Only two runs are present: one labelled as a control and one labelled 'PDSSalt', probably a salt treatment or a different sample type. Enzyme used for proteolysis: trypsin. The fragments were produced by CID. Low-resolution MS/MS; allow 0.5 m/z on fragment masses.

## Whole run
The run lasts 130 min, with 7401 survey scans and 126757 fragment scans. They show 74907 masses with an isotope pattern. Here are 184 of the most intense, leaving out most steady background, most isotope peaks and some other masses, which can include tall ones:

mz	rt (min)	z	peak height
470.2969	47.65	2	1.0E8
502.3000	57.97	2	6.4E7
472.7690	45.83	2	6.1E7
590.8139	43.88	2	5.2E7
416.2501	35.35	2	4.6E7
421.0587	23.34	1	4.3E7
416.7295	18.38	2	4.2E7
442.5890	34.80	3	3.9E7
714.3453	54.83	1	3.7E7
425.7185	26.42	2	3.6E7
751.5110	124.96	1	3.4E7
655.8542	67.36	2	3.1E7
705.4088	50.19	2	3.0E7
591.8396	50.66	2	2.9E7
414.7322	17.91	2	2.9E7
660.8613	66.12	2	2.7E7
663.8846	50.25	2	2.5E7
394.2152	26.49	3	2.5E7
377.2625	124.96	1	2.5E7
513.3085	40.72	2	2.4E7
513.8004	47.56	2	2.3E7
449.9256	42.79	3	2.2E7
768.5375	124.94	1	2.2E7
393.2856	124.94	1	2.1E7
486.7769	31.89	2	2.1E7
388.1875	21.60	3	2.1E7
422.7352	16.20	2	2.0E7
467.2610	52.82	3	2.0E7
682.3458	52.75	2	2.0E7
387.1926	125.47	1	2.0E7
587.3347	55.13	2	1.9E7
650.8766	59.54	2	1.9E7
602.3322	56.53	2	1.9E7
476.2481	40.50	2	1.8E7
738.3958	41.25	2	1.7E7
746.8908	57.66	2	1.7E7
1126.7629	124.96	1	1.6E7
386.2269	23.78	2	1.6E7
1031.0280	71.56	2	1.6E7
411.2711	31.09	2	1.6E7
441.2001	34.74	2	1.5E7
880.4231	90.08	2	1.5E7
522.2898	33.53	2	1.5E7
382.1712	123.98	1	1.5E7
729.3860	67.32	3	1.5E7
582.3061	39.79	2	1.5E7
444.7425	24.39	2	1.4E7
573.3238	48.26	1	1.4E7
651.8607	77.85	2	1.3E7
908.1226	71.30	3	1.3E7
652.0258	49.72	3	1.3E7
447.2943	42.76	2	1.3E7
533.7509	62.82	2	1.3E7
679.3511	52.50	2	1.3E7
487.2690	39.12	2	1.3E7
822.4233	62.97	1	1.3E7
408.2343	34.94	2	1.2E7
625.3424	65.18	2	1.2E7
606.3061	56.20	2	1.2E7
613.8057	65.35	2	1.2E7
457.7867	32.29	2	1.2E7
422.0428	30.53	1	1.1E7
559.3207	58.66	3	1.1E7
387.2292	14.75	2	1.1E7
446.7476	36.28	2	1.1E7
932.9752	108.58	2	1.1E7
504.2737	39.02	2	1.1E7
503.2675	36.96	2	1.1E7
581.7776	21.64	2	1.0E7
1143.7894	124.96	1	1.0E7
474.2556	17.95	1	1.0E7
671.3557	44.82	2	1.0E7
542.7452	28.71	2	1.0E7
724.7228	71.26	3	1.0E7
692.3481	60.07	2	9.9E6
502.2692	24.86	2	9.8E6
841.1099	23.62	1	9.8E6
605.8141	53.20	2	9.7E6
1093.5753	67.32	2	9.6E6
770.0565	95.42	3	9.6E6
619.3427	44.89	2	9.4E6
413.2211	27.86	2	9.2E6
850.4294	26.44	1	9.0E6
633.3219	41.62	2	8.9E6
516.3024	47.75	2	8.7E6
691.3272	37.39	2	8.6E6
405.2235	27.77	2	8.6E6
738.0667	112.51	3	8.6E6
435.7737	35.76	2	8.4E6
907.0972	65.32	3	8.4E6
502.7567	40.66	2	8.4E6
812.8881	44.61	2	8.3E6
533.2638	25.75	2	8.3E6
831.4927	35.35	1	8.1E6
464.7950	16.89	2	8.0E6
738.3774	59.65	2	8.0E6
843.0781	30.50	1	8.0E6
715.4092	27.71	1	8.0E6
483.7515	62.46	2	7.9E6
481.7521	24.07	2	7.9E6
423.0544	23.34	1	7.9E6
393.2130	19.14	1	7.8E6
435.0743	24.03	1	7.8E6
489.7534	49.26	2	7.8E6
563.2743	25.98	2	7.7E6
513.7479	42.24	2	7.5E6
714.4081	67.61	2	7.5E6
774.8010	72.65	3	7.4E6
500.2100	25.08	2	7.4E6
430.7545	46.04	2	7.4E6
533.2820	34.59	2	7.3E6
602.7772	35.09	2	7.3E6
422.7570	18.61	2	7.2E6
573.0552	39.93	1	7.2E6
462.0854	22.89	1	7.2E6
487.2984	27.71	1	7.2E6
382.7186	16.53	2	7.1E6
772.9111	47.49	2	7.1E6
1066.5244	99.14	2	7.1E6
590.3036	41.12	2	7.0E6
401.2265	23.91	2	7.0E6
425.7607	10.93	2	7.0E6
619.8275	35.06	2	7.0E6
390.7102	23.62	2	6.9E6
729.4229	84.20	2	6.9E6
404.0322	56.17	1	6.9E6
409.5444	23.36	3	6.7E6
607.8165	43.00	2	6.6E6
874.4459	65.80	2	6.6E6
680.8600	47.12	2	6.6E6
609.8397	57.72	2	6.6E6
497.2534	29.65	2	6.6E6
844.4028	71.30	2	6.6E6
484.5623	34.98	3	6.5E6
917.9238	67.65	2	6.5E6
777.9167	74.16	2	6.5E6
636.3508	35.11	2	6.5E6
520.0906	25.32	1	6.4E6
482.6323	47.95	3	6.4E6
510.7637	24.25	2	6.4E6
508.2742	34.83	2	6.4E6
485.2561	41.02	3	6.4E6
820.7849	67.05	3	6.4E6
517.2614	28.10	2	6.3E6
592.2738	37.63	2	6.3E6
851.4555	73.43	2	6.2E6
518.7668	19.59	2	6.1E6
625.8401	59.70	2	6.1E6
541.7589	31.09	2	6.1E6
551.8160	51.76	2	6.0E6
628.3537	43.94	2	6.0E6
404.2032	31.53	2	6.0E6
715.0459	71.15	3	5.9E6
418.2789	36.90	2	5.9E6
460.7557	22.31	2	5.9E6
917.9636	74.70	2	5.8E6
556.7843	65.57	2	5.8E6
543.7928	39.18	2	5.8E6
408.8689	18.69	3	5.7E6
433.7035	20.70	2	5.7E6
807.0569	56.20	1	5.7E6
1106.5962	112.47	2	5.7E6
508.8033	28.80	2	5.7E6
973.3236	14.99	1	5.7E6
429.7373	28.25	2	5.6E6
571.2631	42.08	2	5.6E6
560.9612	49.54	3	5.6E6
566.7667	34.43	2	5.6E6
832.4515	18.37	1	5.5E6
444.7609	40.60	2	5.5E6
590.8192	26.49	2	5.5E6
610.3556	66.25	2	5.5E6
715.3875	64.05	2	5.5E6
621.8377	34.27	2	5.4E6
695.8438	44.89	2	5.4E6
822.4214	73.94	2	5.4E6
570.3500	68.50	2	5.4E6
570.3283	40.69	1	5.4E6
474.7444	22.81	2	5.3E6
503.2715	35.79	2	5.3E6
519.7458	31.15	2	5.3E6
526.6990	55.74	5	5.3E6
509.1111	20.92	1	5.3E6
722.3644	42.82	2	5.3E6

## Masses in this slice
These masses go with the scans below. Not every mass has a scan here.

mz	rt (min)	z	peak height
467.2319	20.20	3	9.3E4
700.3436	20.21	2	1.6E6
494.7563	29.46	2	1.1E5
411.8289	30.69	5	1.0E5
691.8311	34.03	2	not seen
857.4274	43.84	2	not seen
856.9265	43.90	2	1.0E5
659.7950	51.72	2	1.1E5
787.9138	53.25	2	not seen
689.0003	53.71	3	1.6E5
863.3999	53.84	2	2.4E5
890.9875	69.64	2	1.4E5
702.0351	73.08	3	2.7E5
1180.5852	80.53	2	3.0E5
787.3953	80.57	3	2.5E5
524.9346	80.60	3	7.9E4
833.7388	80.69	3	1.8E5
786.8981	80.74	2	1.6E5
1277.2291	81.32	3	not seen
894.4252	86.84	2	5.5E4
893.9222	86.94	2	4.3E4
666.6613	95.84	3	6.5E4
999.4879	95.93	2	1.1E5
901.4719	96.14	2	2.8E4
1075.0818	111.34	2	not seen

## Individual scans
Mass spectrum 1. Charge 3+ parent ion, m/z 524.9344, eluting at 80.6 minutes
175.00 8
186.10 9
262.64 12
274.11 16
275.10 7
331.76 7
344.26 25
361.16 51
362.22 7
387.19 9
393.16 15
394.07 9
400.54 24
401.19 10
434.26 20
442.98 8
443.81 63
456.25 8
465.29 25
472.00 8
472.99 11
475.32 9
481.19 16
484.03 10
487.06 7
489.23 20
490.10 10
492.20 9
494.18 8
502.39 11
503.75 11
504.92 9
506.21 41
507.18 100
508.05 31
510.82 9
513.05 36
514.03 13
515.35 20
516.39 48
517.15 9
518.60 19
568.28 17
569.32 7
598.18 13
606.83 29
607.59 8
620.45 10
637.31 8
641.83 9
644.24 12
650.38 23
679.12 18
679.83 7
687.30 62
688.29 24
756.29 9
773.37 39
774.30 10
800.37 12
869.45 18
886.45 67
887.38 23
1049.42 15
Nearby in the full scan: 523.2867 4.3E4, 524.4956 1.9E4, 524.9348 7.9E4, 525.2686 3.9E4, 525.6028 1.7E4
Call: DTNSLLELYYSVR [confident]
Peak annotations:
507.18,y4-NH3
886.45,b8
443.81,b8^2
687.30,y5
361.16,y3
516.39,b9-H2O^2
506.21,y4-H2O
773.37,b7
508.05,y4-NH3 isotope
606.83,b10^2
465.29,y7^2
400.54,y6^2
688.29,y5 isotope
887.38,b8 isotope
650.38,b11^2
679.12,y11^2
274.11,y2
1049.42,b9
800.37,y6
262.64,y4^2
644.24,b6
774.30,b7 isotope
387.19,b7^2
175.00,y1
456.25,y7-H2O^2
362.22,y3 isotope

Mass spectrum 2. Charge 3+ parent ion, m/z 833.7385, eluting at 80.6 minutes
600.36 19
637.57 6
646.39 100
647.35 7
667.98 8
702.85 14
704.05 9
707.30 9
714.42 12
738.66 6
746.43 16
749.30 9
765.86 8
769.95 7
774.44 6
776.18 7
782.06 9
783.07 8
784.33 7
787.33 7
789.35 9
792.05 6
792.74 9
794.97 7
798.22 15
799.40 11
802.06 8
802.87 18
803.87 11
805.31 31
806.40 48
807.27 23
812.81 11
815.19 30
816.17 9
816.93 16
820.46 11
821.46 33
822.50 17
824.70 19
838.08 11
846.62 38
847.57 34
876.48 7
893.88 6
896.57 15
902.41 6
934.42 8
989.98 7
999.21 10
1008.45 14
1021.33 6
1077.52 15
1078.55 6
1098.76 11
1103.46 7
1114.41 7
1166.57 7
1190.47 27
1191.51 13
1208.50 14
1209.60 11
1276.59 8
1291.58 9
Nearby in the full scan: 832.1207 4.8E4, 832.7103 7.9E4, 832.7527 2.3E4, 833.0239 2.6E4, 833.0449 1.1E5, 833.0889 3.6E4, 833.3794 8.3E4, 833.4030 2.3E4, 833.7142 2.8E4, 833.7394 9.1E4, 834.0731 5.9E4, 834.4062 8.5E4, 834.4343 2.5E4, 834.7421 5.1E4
Call: GFVAEDEFLSIPEYSTNPLSQR [probable]
Peak annotations:
646.39,y11^2
600.36,y5
802.87,y14^2
746.43,y13^2
1077.52,b10-H2O
1208.50,b11
702.85,y12^2
1008.45,b9
714.42,y6
1209.60,b11 isotope
1098.76,y19^2
1291.58,y11
876.48,y15^2
902.41,y8
1078.55,b10-H2O isotope

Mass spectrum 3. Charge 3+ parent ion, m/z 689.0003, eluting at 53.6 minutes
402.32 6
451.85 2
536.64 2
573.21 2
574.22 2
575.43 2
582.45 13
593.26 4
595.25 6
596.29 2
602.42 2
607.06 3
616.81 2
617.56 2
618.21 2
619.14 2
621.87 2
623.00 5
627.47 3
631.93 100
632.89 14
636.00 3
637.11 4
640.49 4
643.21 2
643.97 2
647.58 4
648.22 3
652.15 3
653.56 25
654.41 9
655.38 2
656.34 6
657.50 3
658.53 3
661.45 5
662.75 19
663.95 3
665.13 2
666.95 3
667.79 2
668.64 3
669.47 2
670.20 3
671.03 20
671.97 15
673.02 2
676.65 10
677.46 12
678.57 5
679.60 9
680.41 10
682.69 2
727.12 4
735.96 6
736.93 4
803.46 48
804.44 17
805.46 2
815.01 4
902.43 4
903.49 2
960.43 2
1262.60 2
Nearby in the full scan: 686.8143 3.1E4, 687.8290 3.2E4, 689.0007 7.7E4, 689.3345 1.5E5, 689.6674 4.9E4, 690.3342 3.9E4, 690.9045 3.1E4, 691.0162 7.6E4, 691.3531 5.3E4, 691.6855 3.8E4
Call: HC[Carbamidomethyl]PAEPPTC[Carbamidomethyl]LVPLPEGYK [probable]
Peak annotations:
631.93,b11^2
803.46,y7
804.44,y7 isotope
582.45,b10^2
680.41,b12^2
735.96,y13^2
595.25,b5
402.32,y7^2
902.43,y8
593.26,y5
1262.60,b11
903.49,y8 isotope
596.29,b5 isotope

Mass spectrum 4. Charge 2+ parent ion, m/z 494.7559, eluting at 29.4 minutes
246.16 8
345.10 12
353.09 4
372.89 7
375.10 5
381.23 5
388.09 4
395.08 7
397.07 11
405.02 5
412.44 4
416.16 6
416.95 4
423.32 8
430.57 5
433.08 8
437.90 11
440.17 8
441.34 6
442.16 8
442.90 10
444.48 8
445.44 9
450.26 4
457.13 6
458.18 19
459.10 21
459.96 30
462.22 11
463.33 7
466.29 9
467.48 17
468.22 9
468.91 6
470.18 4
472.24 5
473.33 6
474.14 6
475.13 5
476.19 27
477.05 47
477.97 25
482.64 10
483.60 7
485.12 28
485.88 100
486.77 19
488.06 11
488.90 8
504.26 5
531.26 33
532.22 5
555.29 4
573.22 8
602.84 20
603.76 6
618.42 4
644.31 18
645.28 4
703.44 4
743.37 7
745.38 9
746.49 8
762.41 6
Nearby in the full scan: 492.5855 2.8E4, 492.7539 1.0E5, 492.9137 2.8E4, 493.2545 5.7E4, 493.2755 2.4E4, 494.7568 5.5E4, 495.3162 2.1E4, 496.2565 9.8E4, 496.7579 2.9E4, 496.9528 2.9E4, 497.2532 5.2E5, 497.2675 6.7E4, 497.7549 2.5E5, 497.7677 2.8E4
Call: AGDTLDAVAR [confident]
Peak annotations:
485.88,prec-H2O^2
531.26,y5
458.18,b5
644.31,y6
345.10,b4 or y3
745.38,y7
246.16,y2
440.17,b5-H2O
573.22,b6
743.37,b8
416.16,y4
532.22,y5 isotope
555.29,b6-H2O
645.28,y6 isotope

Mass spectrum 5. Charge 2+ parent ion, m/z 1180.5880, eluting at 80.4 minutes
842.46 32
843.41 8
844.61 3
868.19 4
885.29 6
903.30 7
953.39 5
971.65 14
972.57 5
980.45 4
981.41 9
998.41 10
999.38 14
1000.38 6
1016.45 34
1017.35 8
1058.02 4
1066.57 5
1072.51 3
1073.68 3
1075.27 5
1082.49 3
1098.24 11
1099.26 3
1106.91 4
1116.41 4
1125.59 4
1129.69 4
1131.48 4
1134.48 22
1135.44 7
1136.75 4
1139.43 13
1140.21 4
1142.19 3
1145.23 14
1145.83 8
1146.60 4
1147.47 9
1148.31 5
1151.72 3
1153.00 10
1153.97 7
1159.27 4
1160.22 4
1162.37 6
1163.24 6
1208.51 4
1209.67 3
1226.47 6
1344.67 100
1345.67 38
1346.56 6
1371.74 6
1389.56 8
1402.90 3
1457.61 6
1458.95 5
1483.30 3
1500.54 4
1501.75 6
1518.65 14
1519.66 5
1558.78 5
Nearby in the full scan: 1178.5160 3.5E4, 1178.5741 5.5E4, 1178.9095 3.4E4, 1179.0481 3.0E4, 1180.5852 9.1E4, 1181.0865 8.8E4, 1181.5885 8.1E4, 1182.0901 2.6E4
Call: IDAWNSDTLPIYEPGLDDVVK [probable]
Peak annotations:
1344.67,y12
1345.67,y12 isotope
1016.45,b9
842.46,y8
1134.48,y10
1518.65,b13
999.38,b9-NH3
998.41,b9-H2O
1389.56,b12
843.41,y8 isotope
1017.35,b9 isotope
903.30,b8
1135.44,y10 isotope
1226.47,b11
885.29,b8-H2O
1000.38,b9-NH3 isotope
1519.66,b13 isotope
953.39,y9-H2O
1558.78,y14
1208.51,b11-H2O
1500.54,b13-H2O
1116.41,y10-H2O
1209.67,b11-H2O isotope

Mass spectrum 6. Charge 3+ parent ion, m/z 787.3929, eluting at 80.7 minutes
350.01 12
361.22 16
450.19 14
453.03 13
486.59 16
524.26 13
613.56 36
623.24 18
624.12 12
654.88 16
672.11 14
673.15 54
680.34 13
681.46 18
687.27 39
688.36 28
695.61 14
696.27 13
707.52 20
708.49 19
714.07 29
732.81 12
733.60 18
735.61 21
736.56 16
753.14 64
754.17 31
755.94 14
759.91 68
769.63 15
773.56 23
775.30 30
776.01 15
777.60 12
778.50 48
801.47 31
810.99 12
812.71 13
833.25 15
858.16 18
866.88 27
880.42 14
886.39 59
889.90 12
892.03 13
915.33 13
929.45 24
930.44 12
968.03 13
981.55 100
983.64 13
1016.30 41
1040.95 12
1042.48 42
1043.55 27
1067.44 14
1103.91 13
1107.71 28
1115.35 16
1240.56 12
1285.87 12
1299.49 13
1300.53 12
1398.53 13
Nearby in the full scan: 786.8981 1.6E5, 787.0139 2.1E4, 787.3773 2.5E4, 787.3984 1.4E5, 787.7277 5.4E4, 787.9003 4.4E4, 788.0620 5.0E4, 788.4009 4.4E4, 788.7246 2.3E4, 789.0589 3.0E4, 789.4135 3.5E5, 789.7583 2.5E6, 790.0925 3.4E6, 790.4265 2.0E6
Call: IDAWNSDTLPIYEPGLDDVVK [probable]
Peak annotations:
759.91,b13^2
886.39,b8-NH3
673.15,y12^2
1016.30,b9
687.27,b6
613.56,b11^2
1107.71,b20^2
695.61,b12^2

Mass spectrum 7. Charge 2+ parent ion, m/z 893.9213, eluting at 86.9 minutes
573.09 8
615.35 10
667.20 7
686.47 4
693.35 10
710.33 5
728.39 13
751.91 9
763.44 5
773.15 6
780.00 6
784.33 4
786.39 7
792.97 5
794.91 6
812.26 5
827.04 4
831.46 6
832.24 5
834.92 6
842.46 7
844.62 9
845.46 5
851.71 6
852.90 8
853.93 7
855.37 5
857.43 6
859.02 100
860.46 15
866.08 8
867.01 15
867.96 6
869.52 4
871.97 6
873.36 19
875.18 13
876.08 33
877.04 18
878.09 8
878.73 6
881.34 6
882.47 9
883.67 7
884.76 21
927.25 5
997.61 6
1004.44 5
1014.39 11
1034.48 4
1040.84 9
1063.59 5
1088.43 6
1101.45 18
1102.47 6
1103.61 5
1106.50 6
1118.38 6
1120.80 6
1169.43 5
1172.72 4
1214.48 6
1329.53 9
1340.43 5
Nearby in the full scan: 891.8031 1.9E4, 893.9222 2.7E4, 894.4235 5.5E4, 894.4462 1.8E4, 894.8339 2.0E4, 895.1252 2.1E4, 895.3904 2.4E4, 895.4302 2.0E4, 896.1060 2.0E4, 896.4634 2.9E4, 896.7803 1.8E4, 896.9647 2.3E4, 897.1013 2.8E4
Call: ISQEDISSFLEEFDK [confident]
Peak annotations:
884.76,prec-H2O^2
1101.45,y9
860.46,b8
1014.39,y8
1329.53,y11
573.09,b5
667.20,y5
1214.48,y10

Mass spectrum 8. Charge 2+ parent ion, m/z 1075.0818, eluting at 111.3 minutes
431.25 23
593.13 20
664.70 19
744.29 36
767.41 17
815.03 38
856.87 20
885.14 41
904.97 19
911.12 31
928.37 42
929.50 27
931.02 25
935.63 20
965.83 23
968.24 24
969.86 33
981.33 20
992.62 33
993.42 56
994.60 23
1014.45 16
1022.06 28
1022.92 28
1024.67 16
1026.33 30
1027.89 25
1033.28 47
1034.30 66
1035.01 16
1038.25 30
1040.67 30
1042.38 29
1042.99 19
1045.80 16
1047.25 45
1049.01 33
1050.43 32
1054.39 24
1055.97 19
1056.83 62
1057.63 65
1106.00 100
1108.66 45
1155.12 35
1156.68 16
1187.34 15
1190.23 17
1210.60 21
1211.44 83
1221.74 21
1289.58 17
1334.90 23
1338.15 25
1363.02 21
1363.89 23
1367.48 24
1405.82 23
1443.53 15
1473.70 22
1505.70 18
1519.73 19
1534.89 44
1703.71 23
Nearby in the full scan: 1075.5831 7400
Call: [Acetyl]-MDAAALEALILDLHAIEAVK [confident]
Peak annotations:
1108.66,y10
1534.89,y14
928.37,b9
744.29,b7
929.50,b9 isotope
931.02,y18^2
1405.82,y13
431.25,b4
1334.90,y12
1221.74,y11
1519.73,b14
767.41,y7

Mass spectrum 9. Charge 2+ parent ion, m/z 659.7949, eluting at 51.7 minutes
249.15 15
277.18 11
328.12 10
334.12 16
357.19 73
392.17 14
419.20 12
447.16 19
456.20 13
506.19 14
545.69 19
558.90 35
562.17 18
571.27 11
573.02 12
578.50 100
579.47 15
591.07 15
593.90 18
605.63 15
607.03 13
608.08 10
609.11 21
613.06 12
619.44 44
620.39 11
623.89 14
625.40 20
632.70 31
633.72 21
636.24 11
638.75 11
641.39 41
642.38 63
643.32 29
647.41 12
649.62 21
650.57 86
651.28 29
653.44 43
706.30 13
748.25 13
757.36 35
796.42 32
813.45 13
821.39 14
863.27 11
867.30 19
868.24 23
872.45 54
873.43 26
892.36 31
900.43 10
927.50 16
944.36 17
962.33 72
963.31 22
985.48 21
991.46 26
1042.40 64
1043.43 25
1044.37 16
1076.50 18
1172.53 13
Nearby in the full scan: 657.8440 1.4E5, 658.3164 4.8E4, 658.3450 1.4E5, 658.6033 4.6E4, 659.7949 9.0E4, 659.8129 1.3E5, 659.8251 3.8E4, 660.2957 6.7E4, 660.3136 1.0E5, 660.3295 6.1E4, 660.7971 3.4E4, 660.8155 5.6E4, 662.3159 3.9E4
Call: IYDMMSTAMAGK [confident]
Peak annotations:
578.50,y6
650.57,prec-H2O^2
1042.40,y10
796.42,y8
1043.43,y10 isotope
927.50,y9
249.15,a2
579.47,y6 isotope
392.17,b3
1172.53,b11
636.24,b5-H2O
277.18,b2

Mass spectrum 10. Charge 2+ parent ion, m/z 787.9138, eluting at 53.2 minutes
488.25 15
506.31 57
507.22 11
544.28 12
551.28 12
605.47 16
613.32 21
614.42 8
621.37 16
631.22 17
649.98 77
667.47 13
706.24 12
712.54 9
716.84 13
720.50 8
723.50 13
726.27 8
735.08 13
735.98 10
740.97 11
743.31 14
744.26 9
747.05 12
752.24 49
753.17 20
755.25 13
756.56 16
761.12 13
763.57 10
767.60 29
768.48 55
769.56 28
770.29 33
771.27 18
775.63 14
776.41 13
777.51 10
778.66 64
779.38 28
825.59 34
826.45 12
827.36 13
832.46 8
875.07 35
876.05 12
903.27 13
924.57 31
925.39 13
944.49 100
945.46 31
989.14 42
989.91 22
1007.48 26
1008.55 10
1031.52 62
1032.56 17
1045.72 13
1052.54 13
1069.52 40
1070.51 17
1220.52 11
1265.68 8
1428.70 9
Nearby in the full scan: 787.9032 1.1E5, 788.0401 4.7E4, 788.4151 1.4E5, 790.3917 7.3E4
Call: FEGPISPAGNVPVYK [confident]
Peak annotations:
944.49,y9
649.98,y13^2
778.66,prec-H2O^2
1031.52,y10
506.31,y4
1069.52,b11
945.46,y9 isotope
613.32,b6-H2O
1070.51,b11 isotope
1032.56,y10 isotope
631.22,b6
621.37,y12^2
605.47,y5
488.25,y4-H2O
1052.54,b11-NH3
776.41,y7
544.28,b5
507.22,y4 isotope
1428.70,b14
1265.68,b13
614.42,b6-H2O isotope

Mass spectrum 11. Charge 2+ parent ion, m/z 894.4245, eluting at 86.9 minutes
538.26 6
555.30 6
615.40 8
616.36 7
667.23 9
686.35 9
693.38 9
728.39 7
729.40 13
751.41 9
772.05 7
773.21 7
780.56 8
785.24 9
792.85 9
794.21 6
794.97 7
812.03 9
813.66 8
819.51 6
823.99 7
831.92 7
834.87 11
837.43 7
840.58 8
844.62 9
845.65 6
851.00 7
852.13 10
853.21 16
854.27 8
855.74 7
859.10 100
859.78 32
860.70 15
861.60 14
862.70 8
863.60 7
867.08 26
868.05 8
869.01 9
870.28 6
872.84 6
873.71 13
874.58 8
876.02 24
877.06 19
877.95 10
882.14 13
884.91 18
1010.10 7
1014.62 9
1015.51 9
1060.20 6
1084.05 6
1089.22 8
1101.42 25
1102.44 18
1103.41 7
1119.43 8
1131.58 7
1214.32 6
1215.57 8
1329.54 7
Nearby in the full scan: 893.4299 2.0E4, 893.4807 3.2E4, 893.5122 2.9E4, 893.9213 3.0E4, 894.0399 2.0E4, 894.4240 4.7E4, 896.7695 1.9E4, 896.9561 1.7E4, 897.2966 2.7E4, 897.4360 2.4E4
Call: ISQEDISSFLEEFDK as its M+1 isotope [confident]
Peak annotations:
1101.42,y9
884.91,prec-H2O^2
686.35,b6
667.23,y5
1014.62,y8
780.56,y6
1329.54,y11
837.43,y14^2
773.21,b7
555.30,b5-H2O
538.26,y4

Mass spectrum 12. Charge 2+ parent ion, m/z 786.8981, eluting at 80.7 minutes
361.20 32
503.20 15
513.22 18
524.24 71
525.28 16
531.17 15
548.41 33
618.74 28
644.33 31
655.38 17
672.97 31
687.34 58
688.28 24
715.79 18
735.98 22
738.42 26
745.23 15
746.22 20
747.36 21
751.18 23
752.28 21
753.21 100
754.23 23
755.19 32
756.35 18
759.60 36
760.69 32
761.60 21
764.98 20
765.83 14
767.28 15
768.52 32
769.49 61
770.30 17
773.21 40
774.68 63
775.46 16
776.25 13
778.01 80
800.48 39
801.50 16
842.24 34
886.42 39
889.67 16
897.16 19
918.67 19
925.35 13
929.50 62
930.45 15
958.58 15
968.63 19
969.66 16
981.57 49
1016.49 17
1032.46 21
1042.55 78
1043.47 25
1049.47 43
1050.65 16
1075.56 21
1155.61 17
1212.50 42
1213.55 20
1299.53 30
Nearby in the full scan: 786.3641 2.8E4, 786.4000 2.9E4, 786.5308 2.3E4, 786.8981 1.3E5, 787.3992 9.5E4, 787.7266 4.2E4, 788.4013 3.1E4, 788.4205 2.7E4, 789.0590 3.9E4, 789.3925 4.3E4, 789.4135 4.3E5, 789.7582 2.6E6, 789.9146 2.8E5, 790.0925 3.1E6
Same neutral mass as scan 1, at another charge and at about the same time. Recurring here: scan 1's b6, b7, b8, b9, y3, y5 and y6.
Call: DTNSLLELYYSVR [confident]
Peak annotations:
778.01,prec-H2O^2
1042.55,y8
524.24,y4
929.50,y7
687.34,y5
1049.47,b9
1212.50,b10
773.21,b7
800.48,y6
886.42,b8
361.20,y3
644.33,b6
1299.53,b11
1043.47,y8 isotope
688.28,y5 isotope
1032.46,b9-NH3
1213.55,b10 isotope
513.22,b5-H2O
1155.61,y9
801.50,y6 isotope
1050.65,b9 isotope
525.28,y4 isotope
930.45,y7 isotope
531.17,b5
503.20,a5

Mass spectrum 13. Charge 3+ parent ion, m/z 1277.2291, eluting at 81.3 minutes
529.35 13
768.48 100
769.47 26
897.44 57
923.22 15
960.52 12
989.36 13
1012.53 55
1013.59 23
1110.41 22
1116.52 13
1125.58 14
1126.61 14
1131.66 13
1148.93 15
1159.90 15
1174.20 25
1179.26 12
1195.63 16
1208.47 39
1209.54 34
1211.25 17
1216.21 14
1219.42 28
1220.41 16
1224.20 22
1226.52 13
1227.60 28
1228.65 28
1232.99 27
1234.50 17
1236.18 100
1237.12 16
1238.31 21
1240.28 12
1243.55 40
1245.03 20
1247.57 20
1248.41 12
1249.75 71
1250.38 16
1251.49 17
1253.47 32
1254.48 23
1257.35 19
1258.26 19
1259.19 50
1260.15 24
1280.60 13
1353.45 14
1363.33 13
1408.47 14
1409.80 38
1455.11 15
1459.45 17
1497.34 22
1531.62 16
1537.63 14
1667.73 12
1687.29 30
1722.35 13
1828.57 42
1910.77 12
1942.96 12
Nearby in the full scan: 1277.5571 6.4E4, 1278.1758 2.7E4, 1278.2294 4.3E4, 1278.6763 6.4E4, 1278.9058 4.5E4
Call: VPEPWAGADGEVAEEEDEYEDEEELDEPAAAALVR [probable]
Peak annotations:
768.48,y8
897.44,y9
1012.53,y10
1828.57,b34^2
1208.47,b12
1409.80,b25^2
1209.54,b12 isotope
769.47,y8 isotope
1013.59,y10 isotope
1224.20,b22^2
1251.49,a13
1531.62,b27^2
923.22,b9
1159.90,b21^2
1537.63,b15
1125.58,y11
1408.47,b14
1353.45,b24^2
1722.35,b32^2
529.35,y5
1910.77,b18
960.52,y17^2

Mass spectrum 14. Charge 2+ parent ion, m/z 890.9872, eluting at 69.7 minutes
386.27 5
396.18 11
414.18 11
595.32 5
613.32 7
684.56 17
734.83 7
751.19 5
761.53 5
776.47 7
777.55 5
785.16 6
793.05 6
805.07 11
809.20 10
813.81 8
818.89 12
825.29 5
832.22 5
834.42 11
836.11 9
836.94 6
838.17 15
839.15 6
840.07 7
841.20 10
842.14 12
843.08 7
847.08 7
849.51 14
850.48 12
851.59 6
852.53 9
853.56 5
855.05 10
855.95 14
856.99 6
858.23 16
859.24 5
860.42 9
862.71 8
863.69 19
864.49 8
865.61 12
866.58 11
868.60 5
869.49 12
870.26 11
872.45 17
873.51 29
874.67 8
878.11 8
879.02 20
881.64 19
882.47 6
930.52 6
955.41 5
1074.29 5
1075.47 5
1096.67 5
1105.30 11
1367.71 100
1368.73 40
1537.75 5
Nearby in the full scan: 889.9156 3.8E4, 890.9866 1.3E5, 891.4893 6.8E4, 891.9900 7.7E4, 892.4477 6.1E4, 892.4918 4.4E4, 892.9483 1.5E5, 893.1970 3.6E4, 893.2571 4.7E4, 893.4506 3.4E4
Call: TAAGIPLDLDGDVVTVPK [probable]
Peak annotations:
1367.71,y13
1368.73,y13 isotope
684.56,y13^2
834.42,b9-H2O
414.18,b5
805.07,y16^2
396.18,b5-H2O
852.53,b9
386.27,a5
853.56,b9 isotope

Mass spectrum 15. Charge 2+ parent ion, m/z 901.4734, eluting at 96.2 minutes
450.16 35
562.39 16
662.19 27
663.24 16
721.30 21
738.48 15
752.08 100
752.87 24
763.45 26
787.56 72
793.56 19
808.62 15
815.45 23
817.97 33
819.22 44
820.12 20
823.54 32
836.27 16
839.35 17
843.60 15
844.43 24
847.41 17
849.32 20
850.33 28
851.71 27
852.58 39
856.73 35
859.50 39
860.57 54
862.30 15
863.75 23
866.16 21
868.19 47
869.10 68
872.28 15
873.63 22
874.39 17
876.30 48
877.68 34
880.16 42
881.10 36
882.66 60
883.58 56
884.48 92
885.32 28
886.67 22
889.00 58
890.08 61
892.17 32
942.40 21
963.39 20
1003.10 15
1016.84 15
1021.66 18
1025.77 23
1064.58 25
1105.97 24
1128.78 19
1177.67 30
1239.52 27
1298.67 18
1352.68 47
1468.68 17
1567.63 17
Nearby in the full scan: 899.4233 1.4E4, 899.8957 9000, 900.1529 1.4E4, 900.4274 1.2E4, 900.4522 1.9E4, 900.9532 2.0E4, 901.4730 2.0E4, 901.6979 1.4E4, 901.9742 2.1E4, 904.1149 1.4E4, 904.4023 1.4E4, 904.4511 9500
Call: DIAPDILTSITLVHMY [confident]
Peak annotations:
752.08,y13^2
787.56,y14^2
876.30,y7
1352.68,b13
450.16,y3
892.17,prec-H2O^2
1177.67,y10
662.19,y5
763.45,y6
1064.58,y9
963.39,y8
1021.66,b10-H2O
839.35,b8
738.48,b7

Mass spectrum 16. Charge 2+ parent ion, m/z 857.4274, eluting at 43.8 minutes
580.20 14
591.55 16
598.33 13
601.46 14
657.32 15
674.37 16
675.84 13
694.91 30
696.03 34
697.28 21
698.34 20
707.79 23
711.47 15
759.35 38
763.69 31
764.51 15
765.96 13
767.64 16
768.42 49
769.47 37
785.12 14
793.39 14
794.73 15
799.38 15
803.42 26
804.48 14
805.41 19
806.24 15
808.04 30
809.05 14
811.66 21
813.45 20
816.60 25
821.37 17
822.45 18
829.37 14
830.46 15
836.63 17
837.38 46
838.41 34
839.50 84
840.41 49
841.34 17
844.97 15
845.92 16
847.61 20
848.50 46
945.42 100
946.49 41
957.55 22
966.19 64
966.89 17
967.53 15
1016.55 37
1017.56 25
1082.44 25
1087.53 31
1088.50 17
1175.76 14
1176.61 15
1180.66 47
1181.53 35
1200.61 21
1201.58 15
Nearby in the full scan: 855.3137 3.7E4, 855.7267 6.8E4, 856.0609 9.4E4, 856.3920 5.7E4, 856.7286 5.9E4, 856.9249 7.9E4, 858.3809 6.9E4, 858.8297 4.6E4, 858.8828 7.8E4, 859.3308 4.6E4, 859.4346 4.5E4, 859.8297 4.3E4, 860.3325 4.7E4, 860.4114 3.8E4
Call: VADQVLAASPGDEDAVR as its M+1 isotope [possible]
Peak annotations:
945.42,y9
768.42,b8
946.49,y9 isotope
1016.55,y10
1087.53,y11
1017.56,y10 isotope
1200.61,y12
1088.50,y11 isotope
1201.58,y12 isotope
598.33,a6

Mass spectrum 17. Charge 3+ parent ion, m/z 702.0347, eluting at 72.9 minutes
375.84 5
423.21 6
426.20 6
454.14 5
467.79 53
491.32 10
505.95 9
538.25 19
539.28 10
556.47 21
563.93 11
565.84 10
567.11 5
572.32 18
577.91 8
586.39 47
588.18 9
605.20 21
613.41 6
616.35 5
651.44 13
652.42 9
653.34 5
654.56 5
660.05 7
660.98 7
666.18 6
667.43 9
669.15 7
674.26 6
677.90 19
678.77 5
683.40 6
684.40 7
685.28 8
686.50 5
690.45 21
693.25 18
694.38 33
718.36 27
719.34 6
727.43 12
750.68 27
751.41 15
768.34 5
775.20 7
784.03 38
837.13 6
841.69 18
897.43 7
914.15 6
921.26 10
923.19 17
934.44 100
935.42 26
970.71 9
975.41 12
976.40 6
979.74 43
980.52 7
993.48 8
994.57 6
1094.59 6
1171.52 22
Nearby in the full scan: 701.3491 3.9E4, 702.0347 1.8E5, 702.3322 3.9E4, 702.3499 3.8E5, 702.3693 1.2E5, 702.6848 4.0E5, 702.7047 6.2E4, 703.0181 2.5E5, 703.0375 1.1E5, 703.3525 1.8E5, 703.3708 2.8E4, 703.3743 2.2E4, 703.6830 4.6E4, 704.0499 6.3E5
Call: RAPDQTVELTNEVIDYLK [confident]
Peak annotations:
979.74,b17^2
784.03,b14^2
718.36,y12^2 or b13-H2O^2
750.68,y6
556.47,b10^2
677.90,b12^2
538.25,y4
841.69,b15^2
923.19,b16^2
751.41,b7-NH3
651.44,y5
727.43,b13^2
970.71,b17-H2O^2
505.95,b9^2
993.48,y8
897.43,b8
1094.59,y9
613.41,b11^2
994.57,y8 isotope
768.34,b7

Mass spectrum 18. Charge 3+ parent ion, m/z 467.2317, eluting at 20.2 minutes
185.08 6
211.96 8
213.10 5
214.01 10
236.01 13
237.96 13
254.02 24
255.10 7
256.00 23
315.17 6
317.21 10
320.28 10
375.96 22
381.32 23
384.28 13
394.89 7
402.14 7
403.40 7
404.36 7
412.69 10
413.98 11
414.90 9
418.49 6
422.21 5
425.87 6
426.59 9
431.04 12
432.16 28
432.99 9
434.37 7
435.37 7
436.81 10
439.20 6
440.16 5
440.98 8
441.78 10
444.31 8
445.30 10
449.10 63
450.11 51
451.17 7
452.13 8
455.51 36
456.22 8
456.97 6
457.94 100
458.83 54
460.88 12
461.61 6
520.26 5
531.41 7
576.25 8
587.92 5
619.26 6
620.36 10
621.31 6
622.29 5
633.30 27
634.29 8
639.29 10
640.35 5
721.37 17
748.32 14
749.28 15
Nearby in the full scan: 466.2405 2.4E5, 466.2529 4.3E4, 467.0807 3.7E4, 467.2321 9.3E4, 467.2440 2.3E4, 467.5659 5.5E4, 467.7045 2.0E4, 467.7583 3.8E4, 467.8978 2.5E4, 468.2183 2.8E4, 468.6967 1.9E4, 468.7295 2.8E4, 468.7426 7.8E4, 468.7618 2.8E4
Call: QPIGTAAQGGGADEK [probable]
Peak annotations:
633.30,y7
381.32,y8^2
384.28,b8^2
412.69,b9^2
320.28,b7^2
317.21,y7^2
639.29,b7
576.25,y6
634.29,y7 isotope
531.41,y12^2
587.92,y13^2

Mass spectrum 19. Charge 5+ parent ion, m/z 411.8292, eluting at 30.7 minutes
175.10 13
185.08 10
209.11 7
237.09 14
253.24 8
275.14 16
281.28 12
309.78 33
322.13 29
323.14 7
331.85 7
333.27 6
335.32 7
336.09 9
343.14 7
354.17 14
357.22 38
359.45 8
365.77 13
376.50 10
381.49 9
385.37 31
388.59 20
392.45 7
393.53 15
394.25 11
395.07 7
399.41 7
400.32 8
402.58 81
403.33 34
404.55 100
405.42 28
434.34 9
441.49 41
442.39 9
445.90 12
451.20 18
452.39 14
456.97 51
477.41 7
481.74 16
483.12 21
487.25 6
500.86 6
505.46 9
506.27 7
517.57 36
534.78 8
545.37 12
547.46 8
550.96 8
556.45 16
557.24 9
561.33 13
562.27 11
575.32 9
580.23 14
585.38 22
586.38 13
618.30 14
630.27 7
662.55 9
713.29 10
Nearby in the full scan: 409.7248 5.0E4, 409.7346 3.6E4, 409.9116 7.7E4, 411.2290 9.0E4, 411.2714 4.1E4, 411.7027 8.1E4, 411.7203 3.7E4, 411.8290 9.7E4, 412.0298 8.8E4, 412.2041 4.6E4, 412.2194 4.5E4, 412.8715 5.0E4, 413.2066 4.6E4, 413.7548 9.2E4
Call: IVHAAQRPHLSIPETEAGK as its M+1 isotope [possible]
Peak annotations:
404.55,b11^3 or y4
517.57,b14^3
322.13,a3
275.14,y3
185.08,a2
662.55,b12^2
253.24,y5^2
487.25,y5-H2O

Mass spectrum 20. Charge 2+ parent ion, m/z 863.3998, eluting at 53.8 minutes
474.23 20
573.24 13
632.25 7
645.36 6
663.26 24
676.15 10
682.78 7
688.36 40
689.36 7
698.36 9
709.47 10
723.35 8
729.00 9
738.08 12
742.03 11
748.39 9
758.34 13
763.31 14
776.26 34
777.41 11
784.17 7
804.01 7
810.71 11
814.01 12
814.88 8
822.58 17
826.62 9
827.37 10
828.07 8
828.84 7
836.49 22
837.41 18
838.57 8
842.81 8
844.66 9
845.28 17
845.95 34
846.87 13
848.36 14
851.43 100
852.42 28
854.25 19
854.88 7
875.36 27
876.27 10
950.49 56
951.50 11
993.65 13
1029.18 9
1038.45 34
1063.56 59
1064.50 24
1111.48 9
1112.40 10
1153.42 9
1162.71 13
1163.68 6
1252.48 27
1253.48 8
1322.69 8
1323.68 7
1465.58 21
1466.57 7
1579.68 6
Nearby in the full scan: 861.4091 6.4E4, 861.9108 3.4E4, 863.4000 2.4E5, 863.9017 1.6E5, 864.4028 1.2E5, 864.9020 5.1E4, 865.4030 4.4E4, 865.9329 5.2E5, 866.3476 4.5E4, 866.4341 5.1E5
Call: GADC[Carbamidomethyl]C[Carbamidomethyl]VLVYDVNVNK [confident]
Peak annotations:
851.43,y7
1063.56,y9
950.49,y8
688.36,y6
1038.45,b9
776.26,b7
852.42,y7 isotope
1252.48,b11
875.36,b8
663.26,b6
1064.50,y9 isotope
1465.58,b13
474.23,y4
854.25,prec-H2O^2
573.24,y5
758.34,b7-H2O
1162.71,y10
777.41,b7 isotope
951.50,y8 isotope
742.03,y12^2
876.27,b8 isotope
1153.42,b10
1253.48,b11 isotope
1322.69,y11
689.36,y6 isotope
1323.68,y11 isotope
1466.57,b13 isotope
645.36,b6-H2O
1163.68,y10 isotope

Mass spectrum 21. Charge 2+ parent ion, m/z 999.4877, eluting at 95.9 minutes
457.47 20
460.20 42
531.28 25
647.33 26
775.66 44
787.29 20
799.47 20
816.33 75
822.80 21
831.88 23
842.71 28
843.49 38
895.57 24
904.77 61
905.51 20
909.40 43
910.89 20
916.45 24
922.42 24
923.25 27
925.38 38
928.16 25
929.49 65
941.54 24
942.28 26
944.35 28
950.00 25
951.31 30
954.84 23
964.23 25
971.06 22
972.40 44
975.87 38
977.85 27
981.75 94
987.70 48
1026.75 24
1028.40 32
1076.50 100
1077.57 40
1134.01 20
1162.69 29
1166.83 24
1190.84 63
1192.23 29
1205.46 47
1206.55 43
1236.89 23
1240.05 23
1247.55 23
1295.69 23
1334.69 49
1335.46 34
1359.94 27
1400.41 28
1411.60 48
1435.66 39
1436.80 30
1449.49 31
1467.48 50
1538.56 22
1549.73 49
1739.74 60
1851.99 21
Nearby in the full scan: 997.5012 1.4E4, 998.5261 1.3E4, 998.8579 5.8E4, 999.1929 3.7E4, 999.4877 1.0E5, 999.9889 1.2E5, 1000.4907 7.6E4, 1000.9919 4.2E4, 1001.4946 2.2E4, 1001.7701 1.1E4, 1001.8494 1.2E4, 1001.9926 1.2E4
Call: GDYLNTEEFIDAVAAELK [confident]
Peak annotations:
1076.50,y10
816.33,y8
929.49,y9
1467.48,b13
1334.69,y12
1549.73,y14
1205.46,y11
775.66,y14^2
1206.55,y11 isotope
460.20,y4
1077.57,y10 isotope
1435.66,y13
1436.80,y13 isotope
647.33,b6-NH3
531.28,y5
922.42,b8
831.88,y15^2
971.06,y17^2
1538.56,b14

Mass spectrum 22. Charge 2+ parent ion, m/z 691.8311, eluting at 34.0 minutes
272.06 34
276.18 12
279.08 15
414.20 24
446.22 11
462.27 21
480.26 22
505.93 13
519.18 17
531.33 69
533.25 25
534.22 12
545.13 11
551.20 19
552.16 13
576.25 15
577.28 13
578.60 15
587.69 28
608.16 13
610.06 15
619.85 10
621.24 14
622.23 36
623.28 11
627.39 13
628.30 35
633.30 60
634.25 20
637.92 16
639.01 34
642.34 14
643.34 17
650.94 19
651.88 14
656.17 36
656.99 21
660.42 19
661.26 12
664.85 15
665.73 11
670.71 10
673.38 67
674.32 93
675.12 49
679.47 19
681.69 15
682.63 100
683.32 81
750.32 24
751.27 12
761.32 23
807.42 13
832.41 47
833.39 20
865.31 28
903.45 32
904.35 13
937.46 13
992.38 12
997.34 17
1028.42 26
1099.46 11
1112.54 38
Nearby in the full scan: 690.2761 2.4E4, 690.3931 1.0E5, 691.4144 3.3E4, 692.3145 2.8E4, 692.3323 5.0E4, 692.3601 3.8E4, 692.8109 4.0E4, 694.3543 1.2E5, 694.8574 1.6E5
Relative to scan 18, this peptide measures about 17.03 Da lighter. Shared peaks include scan 18's y6, y7 and y12^2. Shifted by that mass: scan 18's b7 to 622.23.
Call: [Gln->pyro-Glu]-QPIGTAAQGGGADEK [confident]
Peak annotations:
682.63,prec-H2O^2
531.33,y12^2
633.30,y7
832.41,y9
622.23,b7
903.45,y10
533.25,b6-H2O
750.32,b8
761.32,y8
480.26,b5
462.27,y4 or b5-H2O
833.39,y9 isotope
634.25,y7 isotope
551.20,b6
519.18,y5
576.25,y6
904.35,y10 isotope
807.42,b9
276.18,y2
751.27,b8 isotope
623.28,b7 isotope

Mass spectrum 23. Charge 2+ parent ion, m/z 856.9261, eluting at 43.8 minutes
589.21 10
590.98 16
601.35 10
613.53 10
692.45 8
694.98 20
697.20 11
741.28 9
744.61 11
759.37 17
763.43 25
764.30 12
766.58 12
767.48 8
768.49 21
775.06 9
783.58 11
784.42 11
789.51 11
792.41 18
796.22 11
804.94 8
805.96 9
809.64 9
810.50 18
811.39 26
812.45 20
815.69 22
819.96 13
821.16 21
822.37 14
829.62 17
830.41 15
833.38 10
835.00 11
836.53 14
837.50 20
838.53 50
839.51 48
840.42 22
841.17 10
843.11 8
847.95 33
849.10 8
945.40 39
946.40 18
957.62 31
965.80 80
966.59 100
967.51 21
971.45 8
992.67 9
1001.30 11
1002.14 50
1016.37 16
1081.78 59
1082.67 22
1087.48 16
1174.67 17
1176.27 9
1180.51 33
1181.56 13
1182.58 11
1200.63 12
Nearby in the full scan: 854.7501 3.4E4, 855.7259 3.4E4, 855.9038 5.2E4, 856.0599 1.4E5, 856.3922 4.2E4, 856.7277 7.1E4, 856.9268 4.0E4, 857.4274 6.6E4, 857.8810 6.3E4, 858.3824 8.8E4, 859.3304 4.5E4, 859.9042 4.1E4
Call: VADQVLAASPGDEDAVR [likely]
Peak annotations:
945.40,y9
847.95,prec-H2O^2
768.49,b8
837.50,b9-H2O
946.40,y9 isotope
1087.48,y11
1016.37,y10
1200.63,y12
697.20,b7
589.21,y5

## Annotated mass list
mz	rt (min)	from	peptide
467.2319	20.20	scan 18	QPIGTAAQGGGADEK
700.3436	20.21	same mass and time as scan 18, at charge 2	QPIGTAAQGGGADEK
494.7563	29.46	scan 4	AGDTLDAVAR
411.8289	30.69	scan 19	IVHAAQRPHLSIPETEAGK as its M+1 isotope (only a guess)
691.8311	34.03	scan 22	[Gln->pyro-Glu]-QPIGTAAQGGGADEK
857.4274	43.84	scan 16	VADQVLAASPGDEDAVR as its M+1 isotope (uncertain)
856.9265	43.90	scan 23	VADQVLAASPGDEDAVR (uncertain)
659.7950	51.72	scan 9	IYDMMSTAMAGK
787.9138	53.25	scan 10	FEGPISPAGNVPVYK
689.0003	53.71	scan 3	HC[Carbamidomethyl]PAEPPTC[Carbamidomethyl]LVPLPEGYK
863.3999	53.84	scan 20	GADC[Carbamidomethyl]C[Carbamidomethyl]VLVYDVNVNK
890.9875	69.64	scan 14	TAAGIPLDLDGDVVTVPK
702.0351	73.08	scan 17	RAPDQTVELTNEVIDYLK
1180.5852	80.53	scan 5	IDAWNSDTLPIYEPGLDDVVK
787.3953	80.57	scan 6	IDAWNSDTLPIYEPGLDDVVK
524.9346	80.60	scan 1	DTNSLLELYYSVR
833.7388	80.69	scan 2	GFVAEDEFLSIPEYSTNPLSQR
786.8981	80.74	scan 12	DTNSLLELYYSVR
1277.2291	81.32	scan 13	VPEPWAGADGEVAEEEDEYEDEEELDEPAAAALVR
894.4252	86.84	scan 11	ISQEDISSFLEEFDK as its M+1 isotope
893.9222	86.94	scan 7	ISQEDISSFLEEFDK
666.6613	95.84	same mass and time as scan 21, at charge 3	GDYLNTEEFIDAVAAELK
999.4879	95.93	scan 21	GDYLNTEEFIDAVAAELK
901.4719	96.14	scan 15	DIAPDILTSITLVHMY
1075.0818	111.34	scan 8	[Acetyl]-MDAAALEALILDLHAIEAVK